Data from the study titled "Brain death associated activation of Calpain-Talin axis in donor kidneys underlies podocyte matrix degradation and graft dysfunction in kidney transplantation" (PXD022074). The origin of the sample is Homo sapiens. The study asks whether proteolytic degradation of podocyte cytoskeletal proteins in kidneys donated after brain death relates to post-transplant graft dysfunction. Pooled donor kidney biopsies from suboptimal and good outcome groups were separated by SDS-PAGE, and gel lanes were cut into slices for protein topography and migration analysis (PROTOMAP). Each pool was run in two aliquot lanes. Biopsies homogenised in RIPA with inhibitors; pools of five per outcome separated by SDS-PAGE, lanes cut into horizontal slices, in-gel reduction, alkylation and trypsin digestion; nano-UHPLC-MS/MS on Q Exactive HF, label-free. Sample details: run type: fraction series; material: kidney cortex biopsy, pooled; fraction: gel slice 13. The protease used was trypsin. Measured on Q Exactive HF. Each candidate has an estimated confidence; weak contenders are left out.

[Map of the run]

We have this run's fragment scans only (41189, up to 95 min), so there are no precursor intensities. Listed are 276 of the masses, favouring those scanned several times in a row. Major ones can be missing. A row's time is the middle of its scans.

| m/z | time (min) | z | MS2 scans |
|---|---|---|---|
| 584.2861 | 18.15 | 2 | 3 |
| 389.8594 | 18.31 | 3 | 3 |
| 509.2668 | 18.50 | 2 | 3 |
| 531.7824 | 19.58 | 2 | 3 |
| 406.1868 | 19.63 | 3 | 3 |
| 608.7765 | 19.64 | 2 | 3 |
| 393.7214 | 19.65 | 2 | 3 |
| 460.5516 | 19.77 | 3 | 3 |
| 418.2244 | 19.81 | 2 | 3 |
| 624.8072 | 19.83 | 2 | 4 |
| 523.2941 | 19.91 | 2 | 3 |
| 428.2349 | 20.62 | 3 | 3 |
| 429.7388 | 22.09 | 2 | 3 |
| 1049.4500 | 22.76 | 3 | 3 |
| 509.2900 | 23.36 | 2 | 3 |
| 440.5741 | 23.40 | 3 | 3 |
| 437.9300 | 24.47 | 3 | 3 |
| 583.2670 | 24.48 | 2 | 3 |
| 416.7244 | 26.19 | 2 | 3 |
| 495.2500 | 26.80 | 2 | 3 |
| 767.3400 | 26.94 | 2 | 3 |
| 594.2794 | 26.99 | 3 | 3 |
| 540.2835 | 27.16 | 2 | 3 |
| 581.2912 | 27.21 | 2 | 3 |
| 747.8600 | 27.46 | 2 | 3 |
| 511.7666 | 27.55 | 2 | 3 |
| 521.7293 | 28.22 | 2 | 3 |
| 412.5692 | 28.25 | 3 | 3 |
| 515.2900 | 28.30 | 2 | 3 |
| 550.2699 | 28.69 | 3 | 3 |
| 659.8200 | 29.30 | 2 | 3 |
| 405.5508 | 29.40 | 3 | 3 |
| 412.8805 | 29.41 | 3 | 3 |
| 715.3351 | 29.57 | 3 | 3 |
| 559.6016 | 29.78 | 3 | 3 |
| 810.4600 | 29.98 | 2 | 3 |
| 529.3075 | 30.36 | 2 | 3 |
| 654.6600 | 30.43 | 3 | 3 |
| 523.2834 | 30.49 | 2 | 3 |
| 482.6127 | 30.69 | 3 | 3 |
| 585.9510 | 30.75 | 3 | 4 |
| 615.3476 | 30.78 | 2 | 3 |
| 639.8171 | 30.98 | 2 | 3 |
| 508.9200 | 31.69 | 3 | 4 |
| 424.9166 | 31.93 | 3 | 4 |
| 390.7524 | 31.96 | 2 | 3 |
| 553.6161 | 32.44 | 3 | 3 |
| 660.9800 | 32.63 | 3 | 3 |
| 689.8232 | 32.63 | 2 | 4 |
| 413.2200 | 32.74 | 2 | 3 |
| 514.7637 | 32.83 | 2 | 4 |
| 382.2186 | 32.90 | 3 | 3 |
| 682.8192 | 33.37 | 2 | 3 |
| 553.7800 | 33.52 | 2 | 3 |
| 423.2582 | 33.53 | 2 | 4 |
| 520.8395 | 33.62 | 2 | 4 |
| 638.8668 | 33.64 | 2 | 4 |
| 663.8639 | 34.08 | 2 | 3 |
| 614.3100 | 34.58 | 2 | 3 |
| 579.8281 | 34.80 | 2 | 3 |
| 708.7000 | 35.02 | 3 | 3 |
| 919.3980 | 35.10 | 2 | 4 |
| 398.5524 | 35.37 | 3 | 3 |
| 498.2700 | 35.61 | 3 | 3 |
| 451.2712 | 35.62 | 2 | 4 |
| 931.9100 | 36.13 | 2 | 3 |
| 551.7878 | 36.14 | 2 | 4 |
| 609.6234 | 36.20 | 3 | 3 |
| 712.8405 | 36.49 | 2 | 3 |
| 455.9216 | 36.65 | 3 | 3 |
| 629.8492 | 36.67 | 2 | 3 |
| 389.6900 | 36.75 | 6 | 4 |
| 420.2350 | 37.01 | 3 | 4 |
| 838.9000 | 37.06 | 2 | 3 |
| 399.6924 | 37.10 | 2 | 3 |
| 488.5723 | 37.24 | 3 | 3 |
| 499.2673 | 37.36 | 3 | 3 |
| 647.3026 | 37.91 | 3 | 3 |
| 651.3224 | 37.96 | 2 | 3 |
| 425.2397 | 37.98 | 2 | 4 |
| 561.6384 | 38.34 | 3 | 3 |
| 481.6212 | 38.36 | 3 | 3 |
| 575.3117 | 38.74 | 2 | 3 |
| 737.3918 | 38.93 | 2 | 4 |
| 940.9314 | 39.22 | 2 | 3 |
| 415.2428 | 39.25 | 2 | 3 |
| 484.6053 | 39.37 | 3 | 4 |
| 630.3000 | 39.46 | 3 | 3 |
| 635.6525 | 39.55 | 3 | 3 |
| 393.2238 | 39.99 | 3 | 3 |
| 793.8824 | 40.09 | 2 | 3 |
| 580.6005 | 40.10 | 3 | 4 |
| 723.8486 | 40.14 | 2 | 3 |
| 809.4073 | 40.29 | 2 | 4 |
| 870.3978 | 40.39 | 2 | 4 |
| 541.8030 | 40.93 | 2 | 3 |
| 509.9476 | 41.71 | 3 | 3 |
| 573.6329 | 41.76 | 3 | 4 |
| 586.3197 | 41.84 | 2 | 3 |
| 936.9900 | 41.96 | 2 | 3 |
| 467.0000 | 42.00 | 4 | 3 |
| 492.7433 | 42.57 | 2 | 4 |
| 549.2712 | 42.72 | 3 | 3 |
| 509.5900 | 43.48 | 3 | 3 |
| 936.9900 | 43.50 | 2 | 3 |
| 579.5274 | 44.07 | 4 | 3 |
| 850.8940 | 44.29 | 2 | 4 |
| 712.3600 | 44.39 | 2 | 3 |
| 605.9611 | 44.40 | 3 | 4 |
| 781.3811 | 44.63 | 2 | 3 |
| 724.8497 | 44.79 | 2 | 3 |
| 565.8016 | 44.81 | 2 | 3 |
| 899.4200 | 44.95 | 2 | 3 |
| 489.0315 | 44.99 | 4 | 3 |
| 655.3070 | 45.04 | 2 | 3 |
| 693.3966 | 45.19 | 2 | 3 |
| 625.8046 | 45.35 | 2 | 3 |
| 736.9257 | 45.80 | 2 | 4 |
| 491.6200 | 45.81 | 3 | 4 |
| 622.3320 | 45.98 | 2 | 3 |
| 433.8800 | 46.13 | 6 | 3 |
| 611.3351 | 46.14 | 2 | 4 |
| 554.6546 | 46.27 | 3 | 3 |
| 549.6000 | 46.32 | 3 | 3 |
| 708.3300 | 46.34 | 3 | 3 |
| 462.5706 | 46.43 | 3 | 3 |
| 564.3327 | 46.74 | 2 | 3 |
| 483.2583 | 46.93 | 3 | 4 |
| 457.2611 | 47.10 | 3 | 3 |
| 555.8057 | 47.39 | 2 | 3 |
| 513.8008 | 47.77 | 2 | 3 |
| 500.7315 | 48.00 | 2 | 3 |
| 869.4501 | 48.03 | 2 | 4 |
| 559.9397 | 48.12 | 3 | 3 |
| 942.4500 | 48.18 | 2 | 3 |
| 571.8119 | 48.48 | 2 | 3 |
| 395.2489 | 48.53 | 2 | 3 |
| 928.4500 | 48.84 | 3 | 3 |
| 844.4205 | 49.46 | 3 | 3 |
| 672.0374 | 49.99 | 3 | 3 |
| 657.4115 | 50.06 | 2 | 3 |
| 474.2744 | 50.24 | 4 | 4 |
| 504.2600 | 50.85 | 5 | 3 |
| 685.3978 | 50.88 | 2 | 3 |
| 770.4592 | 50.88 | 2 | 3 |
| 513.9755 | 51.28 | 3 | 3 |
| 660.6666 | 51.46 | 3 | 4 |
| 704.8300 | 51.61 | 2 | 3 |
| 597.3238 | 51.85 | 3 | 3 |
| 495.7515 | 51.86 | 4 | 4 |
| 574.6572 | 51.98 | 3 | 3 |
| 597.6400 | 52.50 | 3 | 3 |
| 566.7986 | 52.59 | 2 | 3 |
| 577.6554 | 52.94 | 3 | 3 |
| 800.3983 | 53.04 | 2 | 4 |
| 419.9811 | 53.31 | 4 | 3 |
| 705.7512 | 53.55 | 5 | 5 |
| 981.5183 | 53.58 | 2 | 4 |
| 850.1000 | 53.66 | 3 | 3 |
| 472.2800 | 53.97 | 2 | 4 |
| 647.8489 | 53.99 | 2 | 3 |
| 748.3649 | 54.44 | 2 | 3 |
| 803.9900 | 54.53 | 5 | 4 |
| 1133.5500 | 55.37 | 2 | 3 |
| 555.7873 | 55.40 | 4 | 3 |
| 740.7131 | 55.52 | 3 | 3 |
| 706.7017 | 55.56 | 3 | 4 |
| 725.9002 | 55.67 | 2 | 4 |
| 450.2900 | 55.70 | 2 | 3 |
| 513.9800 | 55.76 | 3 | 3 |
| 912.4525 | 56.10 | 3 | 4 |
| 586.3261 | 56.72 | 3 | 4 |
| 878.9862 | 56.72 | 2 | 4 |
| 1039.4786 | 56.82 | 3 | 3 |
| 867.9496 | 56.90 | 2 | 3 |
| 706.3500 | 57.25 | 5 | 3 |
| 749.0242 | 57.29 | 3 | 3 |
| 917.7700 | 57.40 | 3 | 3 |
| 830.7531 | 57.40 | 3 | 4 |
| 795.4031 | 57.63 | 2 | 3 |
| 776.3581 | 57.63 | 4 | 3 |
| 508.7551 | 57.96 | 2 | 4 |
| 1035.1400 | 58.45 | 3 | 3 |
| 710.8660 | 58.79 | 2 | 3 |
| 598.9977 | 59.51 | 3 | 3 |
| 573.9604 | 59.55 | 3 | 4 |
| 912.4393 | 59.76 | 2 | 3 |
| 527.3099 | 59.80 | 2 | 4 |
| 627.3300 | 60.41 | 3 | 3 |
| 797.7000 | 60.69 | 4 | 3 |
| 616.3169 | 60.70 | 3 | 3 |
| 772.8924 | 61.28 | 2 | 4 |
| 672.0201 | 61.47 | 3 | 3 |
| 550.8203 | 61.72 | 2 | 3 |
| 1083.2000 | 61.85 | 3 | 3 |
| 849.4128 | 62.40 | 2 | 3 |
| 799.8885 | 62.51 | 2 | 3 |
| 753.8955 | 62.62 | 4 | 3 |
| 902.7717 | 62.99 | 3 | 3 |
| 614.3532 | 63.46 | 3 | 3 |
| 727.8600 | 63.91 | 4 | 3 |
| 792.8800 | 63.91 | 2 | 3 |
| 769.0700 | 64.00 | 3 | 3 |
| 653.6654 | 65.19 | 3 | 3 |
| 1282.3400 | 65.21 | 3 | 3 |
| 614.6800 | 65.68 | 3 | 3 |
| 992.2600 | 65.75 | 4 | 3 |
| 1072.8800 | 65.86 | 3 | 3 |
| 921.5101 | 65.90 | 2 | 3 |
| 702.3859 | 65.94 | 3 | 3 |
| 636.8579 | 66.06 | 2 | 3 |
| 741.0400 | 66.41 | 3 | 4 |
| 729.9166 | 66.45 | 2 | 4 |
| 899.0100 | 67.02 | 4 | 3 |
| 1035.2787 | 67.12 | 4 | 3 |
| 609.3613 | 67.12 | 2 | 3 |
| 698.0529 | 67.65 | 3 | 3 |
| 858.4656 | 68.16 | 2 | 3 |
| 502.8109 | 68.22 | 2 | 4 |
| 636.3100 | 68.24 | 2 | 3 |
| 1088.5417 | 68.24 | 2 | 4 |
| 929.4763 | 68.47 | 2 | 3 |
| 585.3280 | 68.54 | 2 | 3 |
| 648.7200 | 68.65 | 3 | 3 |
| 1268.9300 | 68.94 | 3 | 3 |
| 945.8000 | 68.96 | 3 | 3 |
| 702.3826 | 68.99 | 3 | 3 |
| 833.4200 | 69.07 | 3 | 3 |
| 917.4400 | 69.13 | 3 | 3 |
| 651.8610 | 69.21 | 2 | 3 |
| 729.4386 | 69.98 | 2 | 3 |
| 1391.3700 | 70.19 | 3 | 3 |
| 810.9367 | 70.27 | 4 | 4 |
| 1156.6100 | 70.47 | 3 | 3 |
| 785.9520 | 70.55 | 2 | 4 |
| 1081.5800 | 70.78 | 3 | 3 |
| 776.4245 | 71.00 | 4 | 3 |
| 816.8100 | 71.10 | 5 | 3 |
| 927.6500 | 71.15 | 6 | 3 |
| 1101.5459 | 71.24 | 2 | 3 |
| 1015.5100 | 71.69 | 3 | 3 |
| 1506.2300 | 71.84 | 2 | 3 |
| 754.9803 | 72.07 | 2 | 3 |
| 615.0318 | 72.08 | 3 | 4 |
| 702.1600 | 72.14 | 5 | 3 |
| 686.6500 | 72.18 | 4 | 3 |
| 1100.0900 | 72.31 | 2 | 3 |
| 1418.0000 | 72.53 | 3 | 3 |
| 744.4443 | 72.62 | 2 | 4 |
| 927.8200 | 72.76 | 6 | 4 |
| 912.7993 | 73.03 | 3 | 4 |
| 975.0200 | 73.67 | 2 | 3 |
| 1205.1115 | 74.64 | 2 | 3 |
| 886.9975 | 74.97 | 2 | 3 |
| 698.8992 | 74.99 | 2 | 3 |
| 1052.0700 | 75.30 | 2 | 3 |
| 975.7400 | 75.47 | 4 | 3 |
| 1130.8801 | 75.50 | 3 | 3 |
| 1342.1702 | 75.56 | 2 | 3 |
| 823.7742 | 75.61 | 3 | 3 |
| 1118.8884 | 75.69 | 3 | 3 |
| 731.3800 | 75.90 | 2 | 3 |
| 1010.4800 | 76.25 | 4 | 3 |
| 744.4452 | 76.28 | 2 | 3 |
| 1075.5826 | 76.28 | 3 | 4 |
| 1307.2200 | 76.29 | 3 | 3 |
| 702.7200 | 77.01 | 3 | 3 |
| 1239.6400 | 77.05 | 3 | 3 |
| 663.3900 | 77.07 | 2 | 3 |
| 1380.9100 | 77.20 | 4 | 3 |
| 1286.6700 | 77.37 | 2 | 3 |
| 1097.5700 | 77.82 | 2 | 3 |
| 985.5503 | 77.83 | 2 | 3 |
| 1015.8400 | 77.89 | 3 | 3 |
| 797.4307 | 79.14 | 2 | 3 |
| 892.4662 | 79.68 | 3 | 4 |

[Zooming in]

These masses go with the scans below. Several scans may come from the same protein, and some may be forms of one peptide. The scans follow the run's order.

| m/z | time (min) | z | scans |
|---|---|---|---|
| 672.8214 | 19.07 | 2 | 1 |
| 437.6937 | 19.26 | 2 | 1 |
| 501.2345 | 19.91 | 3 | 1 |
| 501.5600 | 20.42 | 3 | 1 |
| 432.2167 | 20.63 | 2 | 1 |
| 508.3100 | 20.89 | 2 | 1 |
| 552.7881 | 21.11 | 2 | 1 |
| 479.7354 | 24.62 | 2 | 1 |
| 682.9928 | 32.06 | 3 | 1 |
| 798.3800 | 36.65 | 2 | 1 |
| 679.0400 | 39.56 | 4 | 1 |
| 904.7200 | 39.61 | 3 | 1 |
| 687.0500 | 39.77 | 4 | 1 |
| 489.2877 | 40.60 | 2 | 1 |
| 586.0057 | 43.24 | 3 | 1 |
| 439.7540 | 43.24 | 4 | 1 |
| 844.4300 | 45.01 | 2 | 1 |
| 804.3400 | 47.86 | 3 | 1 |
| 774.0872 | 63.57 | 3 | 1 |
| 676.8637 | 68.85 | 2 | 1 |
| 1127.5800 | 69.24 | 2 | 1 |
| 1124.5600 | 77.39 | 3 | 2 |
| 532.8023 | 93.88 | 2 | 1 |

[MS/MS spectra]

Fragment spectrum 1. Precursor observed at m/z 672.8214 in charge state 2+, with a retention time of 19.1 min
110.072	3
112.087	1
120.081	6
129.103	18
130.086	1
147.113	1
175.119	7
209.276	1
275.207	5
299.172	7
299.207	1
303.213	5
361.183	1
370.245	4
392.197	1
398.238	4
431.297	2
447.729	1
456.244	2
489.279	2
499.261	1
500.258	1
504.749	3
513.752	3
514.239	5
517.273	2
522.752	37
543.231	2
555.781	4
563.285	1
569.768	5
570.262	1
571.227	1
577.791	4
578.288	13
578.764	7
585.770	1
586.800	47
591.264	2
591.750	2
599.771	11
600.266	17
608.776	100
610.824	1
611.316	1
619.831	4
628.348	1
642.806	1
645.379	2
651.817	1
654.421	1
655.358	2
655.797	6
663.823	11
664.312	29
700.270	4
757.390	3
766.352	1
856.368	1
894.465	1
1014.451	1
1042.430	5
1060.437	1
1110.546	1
Assignment: GDFNHERGERK (very high)
Source protein: Sodium/potassium-transporting ATPase subunit beta-1 (ATP1B1, P05026)
Fragment ions: 586.800 is y(9)^2, 664.312 is p-NH3^2, 129.103 is y(1)-H2O, 578.288 is y(9)-NH3^2, 663.823 is p-H2O^2, 599.771 is b(10)^2, 120.081 is F immonium, 303.213 is y(2), 1042.430 is b(9), 577.791 is y(9)-H2O^2, 700.270 is b(6), 110.072 is H immonium, 757.390 is y(6)-NH3, 504.749 is y(8)-NH3^2, 456.244 is y(7)^2, 489.279 is y(4), 543.231 is a(5), 645.379 is y(5), 591.264 is b(10)-NH3^2, 571.227 is b(5), 147.113 is y(1), 447.729 is y(7)-NH3^2, 856.368 is b(7), 112.087 is R-NH3 immonium, 894.465 is y(7)-NH3, 628.348 is y(5)-NH3, 130.086 is y(1)-NH3

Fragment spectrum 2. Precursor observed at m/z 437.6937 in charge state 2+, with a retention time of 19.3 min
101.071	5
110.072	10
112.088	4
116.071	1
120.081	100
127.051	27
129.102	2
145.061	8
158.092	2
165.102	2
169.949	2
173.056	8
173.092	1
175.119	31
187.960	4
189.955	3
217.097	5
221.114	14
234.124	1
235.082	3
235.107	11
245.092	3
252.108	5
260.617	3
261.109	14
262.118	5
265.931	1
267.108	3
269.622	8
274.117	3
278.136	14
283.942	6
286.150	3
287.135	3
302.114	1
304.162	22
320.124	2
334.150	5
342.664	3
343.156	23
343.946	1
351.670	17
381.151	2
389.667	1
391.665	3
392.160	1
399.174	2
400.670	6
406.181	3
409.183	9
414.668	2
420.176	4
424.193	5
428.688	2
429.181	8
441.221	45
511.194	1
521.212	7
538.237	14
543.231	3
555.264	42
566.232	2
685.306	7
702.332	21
Assignment: GDFNHER (very high)
Source protein: Sodium/potassium-transporting ATPase subunit beta-1 (ATP1B1, P05026)
Fragment ions: 120.081 is F immonium, 441.221 is y(3), 555.264 is y(4), 175.119 is y(1), 343.156 is y(5)-NH3^2, 304.162 is y(2), 702.332 is y(5), 351.670 is y(5)^2, 538.237 is y(4)-NH3, 278.136 is y(4)^2, 110.072 is H immonium, 409.183 is y(6)^2, 173.056 is b(2), 429.181 is p-NH3^2, 145.061 is a(2), 269.622 is y(4)-NH3^2, 685.306 is y(5)-NH3, 400.670 is y(6)-NH3^2, 252.108 is internal-NH, 262.118 is internal-FN, 424.193 is y(3)-NH3, 112.088 is R-NH3 immonium, 286.150 is y(2)-H2O, 267.108 is internal-HE, 342.664 is y(5)-H2O^2, 287.135 is y(2)-NH3, 399.174 is internal-FNH, 381.151 is internal-NHE, 428.688 is p-H2O^2, 320.124 is b(3), 158.092 is y(1)-NH3, 302.114 is b(3)-H2O, 234.124 is internal-FN-CO

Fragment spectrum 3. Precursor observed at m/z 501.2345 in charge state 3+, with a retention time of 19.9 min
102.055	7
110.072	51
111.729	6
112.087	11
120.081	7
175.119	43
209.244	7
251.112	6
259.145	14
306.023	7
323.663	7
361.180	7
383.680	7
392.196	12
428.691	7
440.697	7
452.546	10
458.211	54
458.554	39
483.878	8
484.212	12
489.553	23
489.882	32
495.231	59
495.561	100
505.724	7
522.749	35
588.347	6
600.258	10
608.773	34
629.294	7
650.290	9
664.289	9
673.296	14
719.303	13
Assignment: ERGDFNHERGER (very high)
Source protein: Sodium/potassium-transporting ATPase subunit beta-1 (ATP1B1, P05026)
Fragment ions: 495.561 is p-NH3^3, 495.231 is p-H2O^3, 110.072 is H immonium, 175.119 is y(1), 522.749 is y(8)^2, 608.773 is y(10)^2, 259.145 is y(4)^2, 719.303 is b(6), 484.212 is b(8)-H2O^2, 392.196 is y(6)^2, 112.087 is R-NH3 immonium, 600.258 is y(10)-NH3^2, 664.289 is b(11)^2, 383.680 is y(6)-NH3^2, 120.081 is F immonium, 440.697 is y(7)-NH3^2, 361.180 is y(3), 629.294 is y(5)-NH3, 102.055 is a(1), 323.663 is y(5)^2, 428.691 is b(7)^2

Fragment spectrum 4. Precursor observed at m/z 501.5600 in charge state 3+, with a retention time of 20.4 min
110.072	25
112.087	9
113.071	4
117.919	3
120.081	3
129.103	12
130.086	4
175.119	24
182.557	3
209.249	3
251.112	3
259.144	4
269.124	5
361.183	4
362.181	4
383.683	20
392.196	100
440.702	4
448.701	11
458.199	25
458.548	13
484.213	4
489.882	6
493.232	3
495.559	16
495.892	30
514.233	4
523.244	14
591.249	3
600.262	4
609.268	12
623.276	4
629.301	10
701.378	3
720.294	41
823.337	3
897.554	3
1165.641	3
Compared with scan 3, this peptide measures about 0.98 Da heavier. Shared peaks include that scan's y(1), y(3), y(4)^2 and y(6)^2. Moved by the same mass, divided by the ion's charge: that scan's b(6) to 720.294, y(8)^2 to 523.244, y(10)^2 to 609.268.
Assignment: ERGDFN(deam)HERGER (very high)
Source protein: Sodium/potassium-transporting ATPase subunit beta-1 (ATP1B1, P05026)
Fragment ions: 392.196 is y(6)^2, 720.294 is b(6), 495.892 is p-NH3^3, 110.072 is H immonium, 458.199 is b(4), 175.119 is y(1), 383.683 is y(6)-NH3^2, 495.559 is p-H2O^3, 523.244 is y(8)^2, 458.548 is y(11)^3, 609.268 is y(10)^2, 629.301 is y(5)-NH3, 112.087 is R-NH3 immonium, 269.124 is b(2)-NH3, 259.144 is y(4)^2, 600.262 is b(10)^2, 514.233 is y(8)-H2O^2, 361.183 is y(3), 440.702 is y(7)-H2O^2, 120.081 is F immonium

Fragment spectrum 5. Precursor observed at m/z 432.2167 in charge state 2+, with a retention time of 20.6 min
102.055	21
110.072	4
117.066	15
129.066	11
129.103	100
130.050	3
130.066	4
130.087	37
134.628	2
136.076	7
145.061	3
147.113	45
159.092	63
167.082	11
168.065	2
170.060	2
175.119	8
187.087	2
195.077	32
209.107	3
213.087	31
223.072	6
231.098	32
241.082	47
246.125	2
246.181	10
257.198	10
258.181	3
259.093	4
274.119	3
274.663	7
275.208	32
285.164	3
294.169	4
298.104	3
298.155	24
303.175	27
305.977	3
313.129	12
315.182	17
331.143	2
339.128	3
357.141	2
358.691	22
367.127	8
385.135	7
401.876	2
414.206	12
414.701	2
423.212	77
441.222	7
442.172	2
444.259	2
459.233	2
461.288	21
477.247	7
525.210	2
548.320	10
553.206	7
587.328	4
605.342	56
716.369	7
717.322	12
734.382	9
Assignment: EEGSWKK (very high)
Source protein: Sodium/potassium-transporting ATPase subunit beta-1 (ATP1B1, P05026)
Fragment ions: 129.103 is y(1)-H2O, 423.212 is p-H2O^2, 159.092 is W immonium, 605.342 is y(5), 241.082 is b(2)-H2O, 147.113 is y(1), 130.087 is y(1)-NH3, 275.208 is y(2), 231.098 is a(2), 303.175 is y(5)^2, 358.691 is y(6)-H2O^2, 461.288 is y(3), 102.055 is a(1), 315.182 is internal-WK, 117.066 is internal-GS-CO, 717.322 is b(6), 313.129 is internal-GSW-H2O, 548.320 is y(4), 257.198 is y(2)-H2O, 734.382 is y(6), 716.369 is y(6)-H2O, 274.663 is y(4)^2, 385.135 is b(4)-H2O, 294.169 is y(5)-H2O^2, 259.093 is b(2), 587.328 is y(5)-H2O, 258.181 is y(2)-NH3, 145.061 is internal-GS, 298.104 is b(3)-H2O, 274.119 is internal-SW, 246.125 is internal-SW-CO, 459.233 is internal-GSWK, 331.143 is internal-GSW, 444.259 is y(3)-NH3

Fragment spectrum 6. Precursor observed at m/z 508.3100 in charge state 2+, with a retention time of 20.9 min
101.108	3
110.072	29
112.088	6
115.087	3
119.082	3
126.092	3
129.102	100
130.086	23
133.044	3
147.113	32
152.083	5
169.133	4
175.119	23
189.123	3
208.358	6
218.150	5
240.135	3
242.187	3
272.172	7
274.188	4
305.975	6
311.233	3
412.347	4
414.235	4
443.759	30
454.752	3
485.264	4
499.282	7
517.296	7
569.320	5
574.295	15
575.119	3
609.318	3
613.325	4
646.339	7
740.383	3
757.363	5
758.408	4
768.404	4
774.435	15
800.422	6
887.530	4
Assignment: KLKEVEAAK (very high)
Source protein: Protein kinase C and casein kinase substrate in neurons protein 2 (PACSIN2, Q9UNF0)
Fragment ions: 129.102 is y(1)-H2O, 147.113 is y(1), 130.086 is y(1)-NH3, 774.435 is y(7), 517.296 is y(5), 646.339 is y(6), 499.282 is y(5)-H2O, 218.150 is y(2), 887.530 is y(8), 101.108 is a(1), 242.187 is b(2)

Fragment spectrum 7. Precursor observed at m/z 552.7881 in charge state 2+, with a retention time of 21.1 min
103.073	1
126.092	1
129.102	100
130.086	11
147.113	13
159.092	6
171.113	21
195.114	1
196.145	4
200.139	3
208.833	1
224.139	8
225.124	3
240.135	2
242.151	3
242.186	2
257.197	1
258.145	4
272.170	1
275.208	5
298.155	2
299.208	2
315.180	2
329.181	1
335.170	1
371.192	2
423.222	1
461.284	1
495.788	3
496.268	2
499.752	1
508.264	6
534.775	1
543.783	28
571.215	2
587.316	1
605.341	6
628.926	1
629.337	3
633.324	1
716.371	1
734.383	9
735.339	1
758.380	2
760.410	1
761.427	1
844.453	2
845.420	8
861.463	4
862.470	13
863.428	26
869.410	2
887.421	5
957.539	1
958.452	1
Relative to scan 5, this peptide measures about 241.14 Da heavier. Shared peaks include that scan's y(1), y(2), y(3), y(5) and y(6). Shifted by that mass: that scan's b(6) to 958.452 (b(8) here).
Assignment: (ac)-AKEEGSWKK (high)
Source protein: Sodium/potassium-transporting ATPase subunit beta-1 (ATP1B1, P05026)
Fragment ions: 129.102 is y(1)-H2O, 543.783 is p-H2O^2, 863.428 is y(7), 147.113 is y(1), 130.086 is y(1)-NH3, 734.383 is y(6), 224.139 is b(2)-H2O, 845.420 is y(7)-H2O, 159.092 is W immonium, 605.341 is y(5), 275.208 is y(2), 242.151 is b(2), 225.124 is b(2)-NH3, 371.192 is b(3), 496.268 is y(8)^2, 716.371 is y(6)-H2O, 958.452 is b(8), 461.284 is y(3), 257.197 is y(2)-H2O

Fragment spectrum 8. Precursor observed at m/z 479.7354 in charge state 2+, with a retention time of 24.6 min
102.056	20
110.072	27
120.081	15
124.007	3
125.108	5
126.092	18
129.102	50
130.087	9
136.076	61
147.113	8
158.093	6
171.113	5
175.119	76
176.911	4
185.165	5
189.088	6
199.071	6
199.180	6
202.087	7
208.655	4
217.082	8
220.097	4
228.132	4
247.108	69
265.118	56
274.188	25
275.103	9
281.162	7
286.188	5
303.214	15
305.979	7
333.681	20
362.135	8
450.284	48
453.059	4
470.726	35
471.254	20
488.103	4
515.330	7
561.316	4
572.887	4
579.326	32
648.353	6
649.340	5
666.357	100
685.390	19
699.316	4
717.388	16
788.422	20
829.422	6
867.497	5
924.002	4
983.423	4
Assignment: EYSEFKR (very high)
Source protein: Beclin-1 (BECN1, Q14457)
Fragment ions: 666.357 is y(5), 175.119 is y(1), 136.076 is Y immonium, 265.118 is a(2), 450.284 is y(3), 470.726 is p-H2O^2, 579.326 is y(4), 102.056 is a(1), 333.681 is y(5)^2, 120.081 is F immonium, 303.214 is y(2), 275.103 is b(2)-H2O, 217.082 is internal-SE, 362.135 is b(3)-H2O, 281.162 is y(4)-H2O^2, 199.071 is internal-SE-H2O, 189.088 is internal-SE-CO, 648.353 is y(5)-H2O, 158.093 is y(1)-NH3, 829.422 is y(6), 286.188 is y(2)-NH3, 561.316 is y(4)-H2O

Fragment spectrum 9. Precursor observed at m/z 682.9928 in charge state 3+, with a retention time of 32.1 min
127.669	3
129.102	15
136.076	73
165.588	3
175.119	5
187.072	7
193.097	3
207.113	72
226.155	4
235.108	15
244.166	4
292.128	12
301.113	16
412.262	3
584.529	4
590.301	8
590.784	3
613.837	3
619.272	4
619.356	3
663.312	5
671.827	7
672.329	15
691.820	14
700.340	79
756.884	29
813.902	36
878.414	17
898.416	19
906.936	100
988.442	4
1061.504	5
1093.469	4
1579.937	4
Assignment: AYGENIGYSEKD(cam)RFQGR (very low); else AYGENIGYSE(cam)KDRFQGR (very low); else AYGENIGYSEK(cam)DRFQGR (very low)
Source protein: Sodium/potassium-transporting ATPase subunit beta-1 (ATP1B1, P05026), if the peptide is right
Fragment ions, taking the likeliest candidate: 906.936 is y(15)^2, 700.340 is y(11)^2, 136.076 is Y immonium, 207.113 is a(2), 813.902 is y(13)^2, 756.884 is y(12)^2, 898.416 is y(15)-NH3^2, 878.414 is y(14)^2, 301.113 is internal-GEN, 235.108 is b(2), 691.820 is y(11)-NH3^2, 292.128 is b(3), 590.301 is y(9)^2, 671.827 is y(10)^2, 187.072 is internal-GE, 175.119 is y(1), 663.312 is y(10)-NH3^2

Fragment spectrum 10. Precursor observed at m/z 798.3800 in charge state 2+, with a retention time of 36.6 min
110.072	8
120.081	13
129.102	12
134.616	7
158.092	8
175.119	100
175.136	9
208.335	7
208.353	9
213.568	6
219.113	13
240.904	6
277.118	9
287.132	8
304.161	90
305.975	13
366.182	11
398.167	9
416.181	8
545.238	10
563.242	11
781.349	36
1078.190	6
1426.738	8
Assignment: no confident match

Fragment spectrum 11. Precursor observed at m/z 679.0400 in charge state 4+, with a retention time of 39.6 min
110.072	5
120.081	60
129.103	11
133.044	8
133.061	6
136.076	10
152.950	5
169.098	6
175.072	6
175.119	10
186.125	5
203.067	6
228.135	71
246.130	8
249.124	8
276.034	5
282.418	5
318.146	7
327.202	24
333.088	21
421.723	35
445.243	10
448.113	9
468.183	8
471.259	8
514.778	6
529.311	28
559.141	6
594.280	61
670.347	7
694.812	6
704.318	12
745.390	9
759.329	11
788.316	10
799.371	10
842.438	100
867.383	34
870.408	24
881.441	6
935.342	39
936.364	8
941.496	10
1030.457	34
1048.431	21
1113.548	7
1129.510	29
Assignment: DSAQRDDM(ox)IFEDC(cam)GDVPSEPKER with an M+1 precursor (very high)
Source protein: Sodium/potassium-transporting ATPase subunit beta-1 (ATP1B1, P05026)
Fragment ions: 842.438 is y(7), 120.081 is F immonium, 935.342 is b(8), 421.723 is y(7)^2, 529.311 is y(4), 333.088 is internal-DC(cam)G, 1048.431 is b(9), 759.329 is y(13)^2, 788.316 is b(7), 175.119 is y(1), 941.496 is y(8), 745.390 is y(6), 448.113 is internal-DC(cam)GD, 471.259 is y(8)^2, 133.044 is C(cam) immonium, 468.183 is b(8)^2, 1113.548 is y(10), 694.812 is y(12)^2, 175.072 is a(2), 203.067 is b(2)

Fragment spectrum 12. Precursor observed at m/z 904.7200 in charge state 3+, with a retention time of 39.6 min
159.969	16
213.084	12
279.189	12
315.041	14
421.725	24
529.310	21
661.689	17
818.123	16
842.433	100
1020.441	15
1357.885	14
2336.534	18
Assignment: DSAQRDDM(ox)IFEDC(cam)GDVPSEPKER (low)
Source protein: Sodium/potassium-transporting ATPase subunit beta-1 (ATP1B1, P05026), if the peptide is right
Fragment ions: 842.433 is y(7), 421.725 is y(7)^2, 529.310 is y(4), 1020.441 is y(17)^2

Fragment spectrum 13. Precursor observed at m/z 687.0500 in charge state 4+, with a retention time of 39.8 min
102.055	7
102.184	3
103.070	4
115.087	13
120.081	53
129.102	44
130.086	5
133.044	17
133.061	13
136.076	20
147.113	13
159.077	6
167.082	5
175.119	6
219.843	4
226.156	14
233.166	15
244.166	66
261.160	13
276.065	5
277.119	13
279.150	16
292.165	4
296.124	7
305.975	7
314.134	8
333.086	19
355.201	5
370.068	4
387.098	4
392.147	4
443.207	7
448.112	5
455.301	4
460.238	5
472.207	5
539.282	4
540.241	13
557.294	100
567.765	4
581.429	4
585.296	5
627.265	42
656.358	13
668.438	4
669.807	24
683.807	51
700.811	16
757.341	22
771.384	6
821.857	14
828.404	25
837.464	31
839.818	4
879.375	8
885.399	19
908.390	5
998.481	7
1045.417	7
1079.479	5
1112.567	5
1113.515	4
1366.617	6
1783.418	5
Assignment: unassigned

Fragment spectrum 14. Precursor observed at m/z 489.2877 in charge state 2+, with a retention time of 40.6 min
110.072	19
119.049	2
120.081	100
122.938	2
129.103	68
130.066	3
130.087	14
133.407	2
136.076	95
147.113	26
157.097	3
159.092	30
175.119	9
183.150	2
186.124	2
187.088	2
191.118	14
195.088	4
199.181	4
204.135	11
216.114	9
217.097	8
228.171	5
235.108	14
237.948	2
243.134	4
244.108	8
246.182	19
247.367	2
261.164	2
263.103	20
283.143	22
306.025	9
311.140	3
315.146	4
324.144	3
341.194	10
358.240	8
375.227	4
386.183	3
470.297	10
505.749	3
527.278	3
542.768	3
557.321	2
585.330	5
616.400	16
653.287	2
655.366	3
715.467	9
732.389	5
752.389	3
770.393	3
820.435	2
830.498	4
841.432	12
Assignment: FDVKIEVK (very high)
Source protein: Sodium/potassium-transporting ATPase subunit beta-1 (ATP1B1, P05026)
Fragment ions: 120.081 is F immonium, 129.103 is y(1)-H2O, 147.113 is y(1), 263.103 is b(2), 246.182 is y(2), 616.400 is y(5), 130.087 is y(1)-NH3, 235.108 is a(2), 470.297 is y(4)-H2O, 715.467 is y(6), 358.240 is y(6)^2, 732.389 is b(6), 228.171 is y(2)-H2O, 585.330 is b(5)-H2O, 830.498 is y(7), 375.227 is y(3)
Apparently also in the isolation window: YFAGWADKWHGK (3+, m/z 489.24): 204.135 is y(2), 311.140 is b(2), 341.194 is y(3), 655.366 is y(5), 770.393 is y(6), 841.432 is y(7)

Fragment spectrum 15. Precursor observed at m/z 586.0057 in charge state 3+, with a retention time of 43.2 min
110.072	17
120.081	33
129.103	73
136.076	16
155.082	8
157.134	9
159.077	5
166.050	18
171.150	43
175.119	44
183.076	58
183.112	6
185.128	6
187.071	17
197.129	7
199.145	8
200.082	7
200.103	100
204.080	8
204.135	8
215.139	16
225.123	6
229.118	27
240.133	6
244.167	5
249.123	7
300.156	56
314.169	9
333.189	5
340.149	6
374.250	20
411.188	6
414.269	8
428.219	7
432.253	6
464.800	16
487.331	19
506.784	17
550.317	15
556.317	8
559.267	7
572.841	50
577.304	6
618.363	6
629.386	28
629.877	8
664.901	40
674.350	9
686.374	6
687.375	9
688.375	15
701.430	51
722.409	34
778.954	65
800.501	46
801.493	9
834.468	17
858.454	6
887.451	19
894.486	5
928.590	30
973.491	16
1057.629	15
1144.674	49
Assignment: AQLDAISEKVDVIAKR (very high)
Source protein: Nondiscriminating glutamyl-tRNA synthetase EARS2, mitochondrial (EARS2, Q5JPH6)
Fragment ions: 200.103 is b(2), 778.954 is y(14)^2, 183.076 is b(2)-NH3, 300.156 is internal-LDA, 701.430 is y(6), 572.841 is y(10)^2, 1144.674 is y(10), 800.501 is y(7), 175.119 is y(1), 664.901 is y(12)^2, 722.409 is y(13)^2, 928.590 is y(8), 629.386 is y(11)^2, 229.118 is internal-LD, 374.250 is y(3), 487.331 is y(4), 187.071 is internal-DA, 834.468 is y(15)-NH3^2, 464.800 is y(8)^2, 1057.629 is y(9), 157.134 is internal-AI-CO, 314.169 is internal-VDV, 428.219 is b(4), 411.188 is b(4)-NH3, 185.128 is internal-AI, 244.167 is y(4)^2, 159.077 is internal-DA-CO

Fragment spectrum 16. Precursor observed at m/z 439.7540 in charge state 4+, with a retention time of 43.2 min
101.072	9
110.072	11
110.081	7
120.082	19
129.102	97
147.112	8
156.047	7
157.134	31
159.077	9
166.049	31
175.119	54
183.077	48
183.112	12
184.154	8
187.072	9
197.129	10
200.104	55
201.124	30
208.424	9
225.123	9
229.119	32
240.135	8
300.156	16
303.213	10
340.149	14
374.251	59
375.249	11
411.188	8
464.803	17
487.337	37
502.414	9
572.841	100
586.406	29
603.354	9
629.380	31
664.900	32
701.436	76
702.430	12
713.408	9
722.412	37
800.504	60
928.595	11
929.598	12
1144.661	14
Same neutral mass as scan 15, in a different charge state and at about the same time. Recurring here: scan 15's y(7), y(8), y(8)^2, y(10), y(10)^2, y(11)^2, y(12)^2 and y(13)^2.
Assignment: AQLDAISEKVDVIAKR (very high)
Source protein: Nondiscriminating glutamyl-tRNA synthetase EARS2, mitochondrial (EARS2, Q5JPH6)
Fragment ions: 572.841 is y(10)^2, 701.436 is y(6), 800.504 is y(7), 374.251 is y(3), 200.104 is b(2), 175.119 is y(1), 183.077 is b(2)-NH3, 487.337 is y(4), 722.412 is y(13)^2, 664.900 is y(12)^2, 229.119 is internal-LD, 629.380 is y(11)^2, 201.124 is internal-IS, 586.406 is y(5), 464.803 is y(8)^2, 300.156 is internal-LDA, 1144.661 is y(10), 183.112 is internal-IS-H2O, 929.598 is y(8) isotope, 928.595 is y(8), 303.213 is y(2), 159.077 is internal-DA-CO, 187.072 is internal-DA, 713.408 is y(13)-H2O^2, 101.072 is Q immonium, 411.188 is b(4)-NH3

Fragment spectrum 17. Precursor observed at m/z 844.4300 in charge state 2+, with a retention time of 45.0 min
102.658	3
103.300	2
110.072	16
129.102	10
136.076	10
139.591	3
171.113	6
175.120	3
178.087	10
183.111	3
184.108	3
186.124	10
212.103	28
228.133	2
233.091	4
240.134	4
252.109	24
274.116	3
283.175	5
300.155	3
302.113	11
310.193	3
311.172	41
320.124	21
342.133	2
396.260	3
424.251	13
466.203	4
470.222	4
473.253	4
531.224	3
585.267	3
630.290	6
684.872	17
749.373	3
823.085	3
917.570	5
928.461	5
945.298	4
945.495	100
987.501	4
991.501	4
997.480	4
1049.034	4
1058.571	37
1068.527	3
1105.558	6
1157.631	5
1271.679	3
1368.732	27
Assignment: (ac)-YNPNVLPVQC(cam)TGKR (high)
Source protein: Sodium/potassium-transporting ATPase subunit beta-1 (ATP1B1, P05026)
Fragment ions: 945.495 is y(8), 311.172 is internal-PNV, 1058.571 is y(9), 212.103 is internal-NP, 1368.732 is y(12), 320.124 is b(2), 684.872 is y(12)^2, 302.113 is b(2)-H2O, 186.124 is internal-GK, 178.087 is a(1), 136.076 is Y immonium, 630.290 is b(5), 1157.631 is y(10), 928.461 is y(8)-NH3, 473.253 is y(8)^2, 749.373 is y(6), 175.120 is y(1), 1271.679 is y(11), 531.224 is b(4), 184.108 is internal-NP-CO, 228.133 is internal-VQ

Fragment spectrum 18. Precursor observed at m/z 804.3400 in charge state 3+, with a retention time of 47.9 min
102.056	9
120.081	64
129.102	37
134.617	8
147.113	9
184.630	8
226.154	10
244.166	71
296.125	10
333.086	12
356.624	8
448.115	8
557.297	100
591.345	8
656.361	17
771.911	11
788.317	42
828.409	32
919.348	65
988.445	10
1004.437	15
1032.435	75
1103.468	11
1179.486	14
Assignment: DSAQRDDMIFEDC(cam)GDVPSEPK (very high)
Source protein: Sodium/potassium-transporting ATPase subunit beta-1 (ATP1B1, P05026)
Fragment ions: 557.297 is y(5), 1032.435 is b(9), 244.166 is y(2), 120.081 is F immonium, 788.317 is b(7), 129.102 is y(1)-H2O, 828.409 is y(8), 656.361 is y(6), 333.086 is internal-DC(cam)G, 1103.468 is y(10), 226.154 is y(2)-H2O, 988.445 is y(9), 147.113 is y(1), 102.056 is E immonium, 448.115 is internal-DC(cam)GD

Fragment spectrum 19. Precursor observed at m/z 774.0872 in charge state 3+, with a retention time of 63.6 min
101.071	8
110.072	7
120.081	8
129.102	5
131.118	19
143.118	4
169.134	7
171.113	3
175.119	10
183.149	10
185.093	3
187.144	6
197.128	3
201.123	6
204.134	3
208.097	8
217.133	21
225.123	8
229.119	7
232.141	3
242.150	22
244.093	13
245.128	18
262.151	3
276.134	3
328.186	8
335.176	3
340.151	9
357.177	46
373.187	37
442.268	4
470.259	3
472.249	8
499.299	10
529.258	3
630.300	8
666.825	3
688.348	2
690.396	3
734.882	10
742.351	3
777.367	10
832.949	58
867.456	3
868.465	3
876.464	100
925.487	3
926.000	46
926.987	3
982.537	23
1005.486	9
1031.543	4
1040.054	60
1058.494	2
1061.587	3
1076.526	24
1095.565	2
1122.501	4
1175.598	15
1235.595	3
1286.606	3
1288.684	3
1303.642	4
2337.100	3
Assignment: LQDLVSPVYSYLWTRPAVGR (high)
Source protein: Nondiscriminating glutamyl-tRNA synthetase EARS2, mitochondrial (EARS2, Q5JPH6)
Fragment ions: 876.464 is y(15)^2, 1040.054 is y(18)^2, 832.949 is y(14)^2, 357.177 is b(3), 926.000 is y(16)^2, 982.537 is y(17)^2, 242.150 is b(2), 244.093 is internal-QD, 734.882 is y(12)^2, 499.299 is y(5), 175.119 is y(1), 340.151 is b(3)-NH3, 101.071 is Q immonium, 328.186 is internal-DLV, 225.123 is b(2)-NH3, 229.119 is internal-DL, 169.134 is internal-PV-CO, 201.123 is internal-DL-CO, 143.118 is internal-AV-CO, 1031.543 is y(18)-NH3^2, 442.268 is a(4), 470.259 is b(4), 1288.684 is y(11)-NH3, 197.128 is internal-PV, 232.141 is y(2), 185.093 is internal-SP, 171.113 is internal-AV, 867.456 is y(15)-H2O^2, 1095.565 is y(19)-NH3^2

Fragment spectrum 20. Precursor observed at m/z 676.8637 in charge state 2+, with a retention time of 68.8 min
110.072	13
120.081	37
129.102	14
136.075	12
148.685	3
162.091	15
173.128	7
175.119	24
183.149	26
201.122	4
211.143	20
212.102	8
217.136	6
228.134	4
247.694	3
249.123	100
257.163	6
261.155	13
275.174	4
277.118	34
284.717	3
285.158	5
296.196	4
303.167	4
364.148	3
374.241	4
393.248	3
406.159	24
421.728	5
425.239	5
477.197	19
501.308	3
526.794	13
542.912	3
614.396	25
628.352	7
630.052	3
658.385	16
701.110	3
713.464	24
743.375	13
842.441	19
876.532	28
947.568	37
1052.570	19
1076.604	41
Assignment: (+26)-SYEAYVLNIVR (moderate)
Source protein: Sodium/potassium-transporting ATPase subunit beta-1 (ATP1B1, P05026), if the peptide is right
Fragment ions: 249.123 is a(2), 1076.604 is y(9), 947.568 is y(8), 277.118 is b(2), 876.532 is y(7), 614.396 is y(5), 713.464 is y(6), 175.119 is y(1), 406.159 is b(3), 477.197 is b(4), 136.075 is Y immonium, 257.163 is y(2)-NH3, 228.134 is internal-LN, 501.308 is y(4), 364.148 is internal-YEA

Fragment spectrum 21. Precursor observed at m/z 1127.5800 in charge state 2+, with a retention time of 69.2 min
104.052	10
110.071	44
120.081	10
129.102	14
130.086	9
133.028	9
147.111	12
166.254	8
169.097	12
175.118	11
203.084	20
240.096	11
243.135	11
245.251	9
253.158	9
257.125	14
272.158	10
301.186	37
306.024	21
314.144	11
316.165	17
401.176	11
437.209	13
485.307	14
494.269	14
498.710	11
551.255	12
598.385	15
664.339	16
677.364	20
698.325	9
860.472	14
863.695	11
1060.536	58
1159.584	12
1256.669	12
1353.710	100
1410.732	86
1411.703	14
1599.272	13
Assignment: MALSGQQQGPPVAEMMLALGPK (high)
Source protein: Nondiscriminating glutamyl-tRNA synthetase EARS2, mitochondrial (EARS2, Q5JPH6)
Fragment ions: 1353.710 is y(13), 1410.732 is y(14), 1060.536 is y(10), 301.186 is y(3), 677.364 is y(13)^2, 203.084 is b(2), 316.165 is b(3), 598.385 is y(6), 485.307 is y(5), 860.472 is y(8), 257.125 is internal-QQ, 129.102 is y(1)-H2O, 1256.669 is y(12), 147.111 is y(1), 314.144 is internal-GQQ, 401.176 is internal-SGQQ, 104.052 is M immonium, 272.158 is internal-ALS, 698.325 is b(7)-H2O, 130.086 is y(1)-NH3

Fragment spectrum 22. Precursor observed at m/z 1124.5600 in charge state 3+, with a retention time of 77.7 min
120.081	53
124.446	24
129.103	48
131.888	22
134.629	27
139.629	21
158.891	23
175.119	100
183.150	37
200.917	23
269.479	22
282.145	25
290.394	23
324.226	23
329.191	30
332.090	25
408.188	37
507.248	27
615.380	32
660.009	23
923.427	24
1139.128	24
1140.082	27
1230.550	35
Assignment: no reliable match

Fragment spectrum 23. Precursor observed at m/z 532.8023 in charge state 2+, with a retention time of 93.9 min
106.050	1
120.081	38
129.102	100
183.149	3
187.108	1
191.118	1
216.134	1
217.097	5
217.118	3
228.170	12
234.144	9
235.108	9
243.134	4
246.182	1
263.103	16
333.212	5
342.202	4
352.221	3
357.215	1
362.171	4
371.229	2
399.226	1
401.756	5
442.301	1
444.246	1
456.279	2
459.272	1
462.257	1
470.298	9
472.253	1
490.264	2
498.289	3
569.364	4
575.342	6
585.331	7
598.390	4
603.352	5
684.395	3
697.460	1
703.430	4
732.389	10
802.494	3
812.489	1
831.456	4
Compared with scan 14, this peptide measures about 87.03 Da heavier. Recurring here: that scan's b(2) and b(6). Moved by the same mass: that scan's y(1) to 234.144 (y(2) here), y(2) to 333.212 (y(3) here), y(3) to 462.257 (y(4) here), y(5) to 703.430 (y(6) here), y(6) to 802.494 (y(7) here).
Assignment: FDVKIEVKS (very high)
Source protein: Sodium/potassium-transporting ATPase subunit beta-1 (ATP1B1, P05026)
Fragment ions: 120.081 is F immonium, 263.103 is b(2), 228.170 is internal-VK, 732.389 is b(6), 470.298 is internal-VKIE, 234.144 is y(2), 235.108 is a(2), 585.331 is b(5)-H2O, 575.342 is y(5), 401.756 is y(7)^2, 603.352 is b(5), 333.212 is y(3), 362.171 is b(3), 243.134 is internal-IE, 342.202 is internal-IEV, 831.456 is b(7), 703.430 is y(6), 217.118 is y(2)-NH3, 802.494 is y(7), 352.221 is y(6)^2, 490.264 is b(4), 456.279 is internal-DVKI, 371.229 is internal-KIE, 462.257 is y(4), 106.050 is y(1), 216.134 is y(2)-H2O, 444.246 is y(4)-H2O, 472.253 is b(4)-H2O, 357.215 is internal-EVK, 459.272 is y(8)^2

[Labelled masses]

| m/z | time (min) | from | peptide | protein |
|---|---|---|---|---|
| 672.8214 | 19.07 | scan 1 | GDFNHERGERK | ATP1B1 |
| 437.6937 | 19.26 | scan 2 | GDFNHER | ATP1B1 |
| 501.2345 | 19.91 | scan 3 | ERGDFNHERGER | ATP1B1 |
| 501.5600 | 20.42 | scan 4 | ERGDFN(deam)HERGER | ATP1B1 |
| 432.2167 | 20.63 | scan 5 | EEGSWKK | ATP1B1 |
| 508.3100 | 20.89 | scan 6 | KLKEVEAAK | PACSIN2 |
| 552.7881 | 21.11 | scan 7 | (ac)-AKEEGSWKK | ATP1B1 |
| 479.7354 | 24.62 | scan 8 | EYSEFKR | BECN1 |
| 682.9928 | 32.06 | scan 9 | AYGENIGYSEKD(cam)RFQGR (only a guess) | ATP1B1, if the peptide is right |
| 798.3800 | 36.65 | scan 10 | no label | - |
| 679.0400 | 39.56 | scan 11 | DSAQRDDM(ox)IFEDC(cam)GDVPSEPKER with an M+1 precursor | ATP1B1 |
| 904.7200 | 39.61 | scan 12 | DSAQRDDM(ox)IFEDC(cam)GDVPSEPKER (uncertain) | ATP1B1, if the peptide is right |
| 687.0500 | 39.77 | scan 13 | no label | - |
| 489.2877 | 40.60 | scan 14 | FDVKIEVK | ATP1B1 |
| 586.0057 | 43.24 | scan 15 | AQLDAISEKVDVIAKR | EARS2 |
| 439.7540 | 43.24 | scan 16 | AQLDAISEKVDVIAKR | EARS2 |
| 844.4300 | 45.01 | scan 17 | (ac)-YNPNVLPVQC(cam)TGKR | ATP1B1 |
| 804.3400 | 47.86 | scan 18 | DSAQRDDMIFEDC(cam)GDVPSEPK | ATP1B1 |
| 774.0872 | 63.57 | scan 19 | LQDLVSPVYSYLWTRPAVGR | EARS2 |
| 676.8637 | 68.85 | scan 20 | (+26)-SYEAYVLNIVR (uncertain) | ATP1B1, if the peptide is right |
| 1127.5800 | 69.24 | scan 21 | MALSGQQQGPPVAEMMLALGPK | EARS2 |
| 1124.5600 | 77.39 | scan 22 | no label | - |
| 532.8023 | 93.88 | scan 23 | FDVKIEVKS | ATP1B1 |

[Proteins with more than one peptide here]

- Scans 1, 2, 3, 4, 5, 7, 11, 14, 17, 18 and 23: 10 peptides of Sodium/potassium-transporting ATPase subunit beta-1 (ATP1B1, P05026). These scans cover residues 6-14, 114-147, 204-217 and 295-303 of its 303 residues. Scans 9, 12 and 20 may belong here too.
- Scans 15, 16, 19 and 21: 3 peptides of Nondiscriminating glutamyl-tRNA synthetase EARS2, mitochondrial (EARS2, Q5JPH6). These scans cover residues 413-448 and 490-511 of its 523 residues.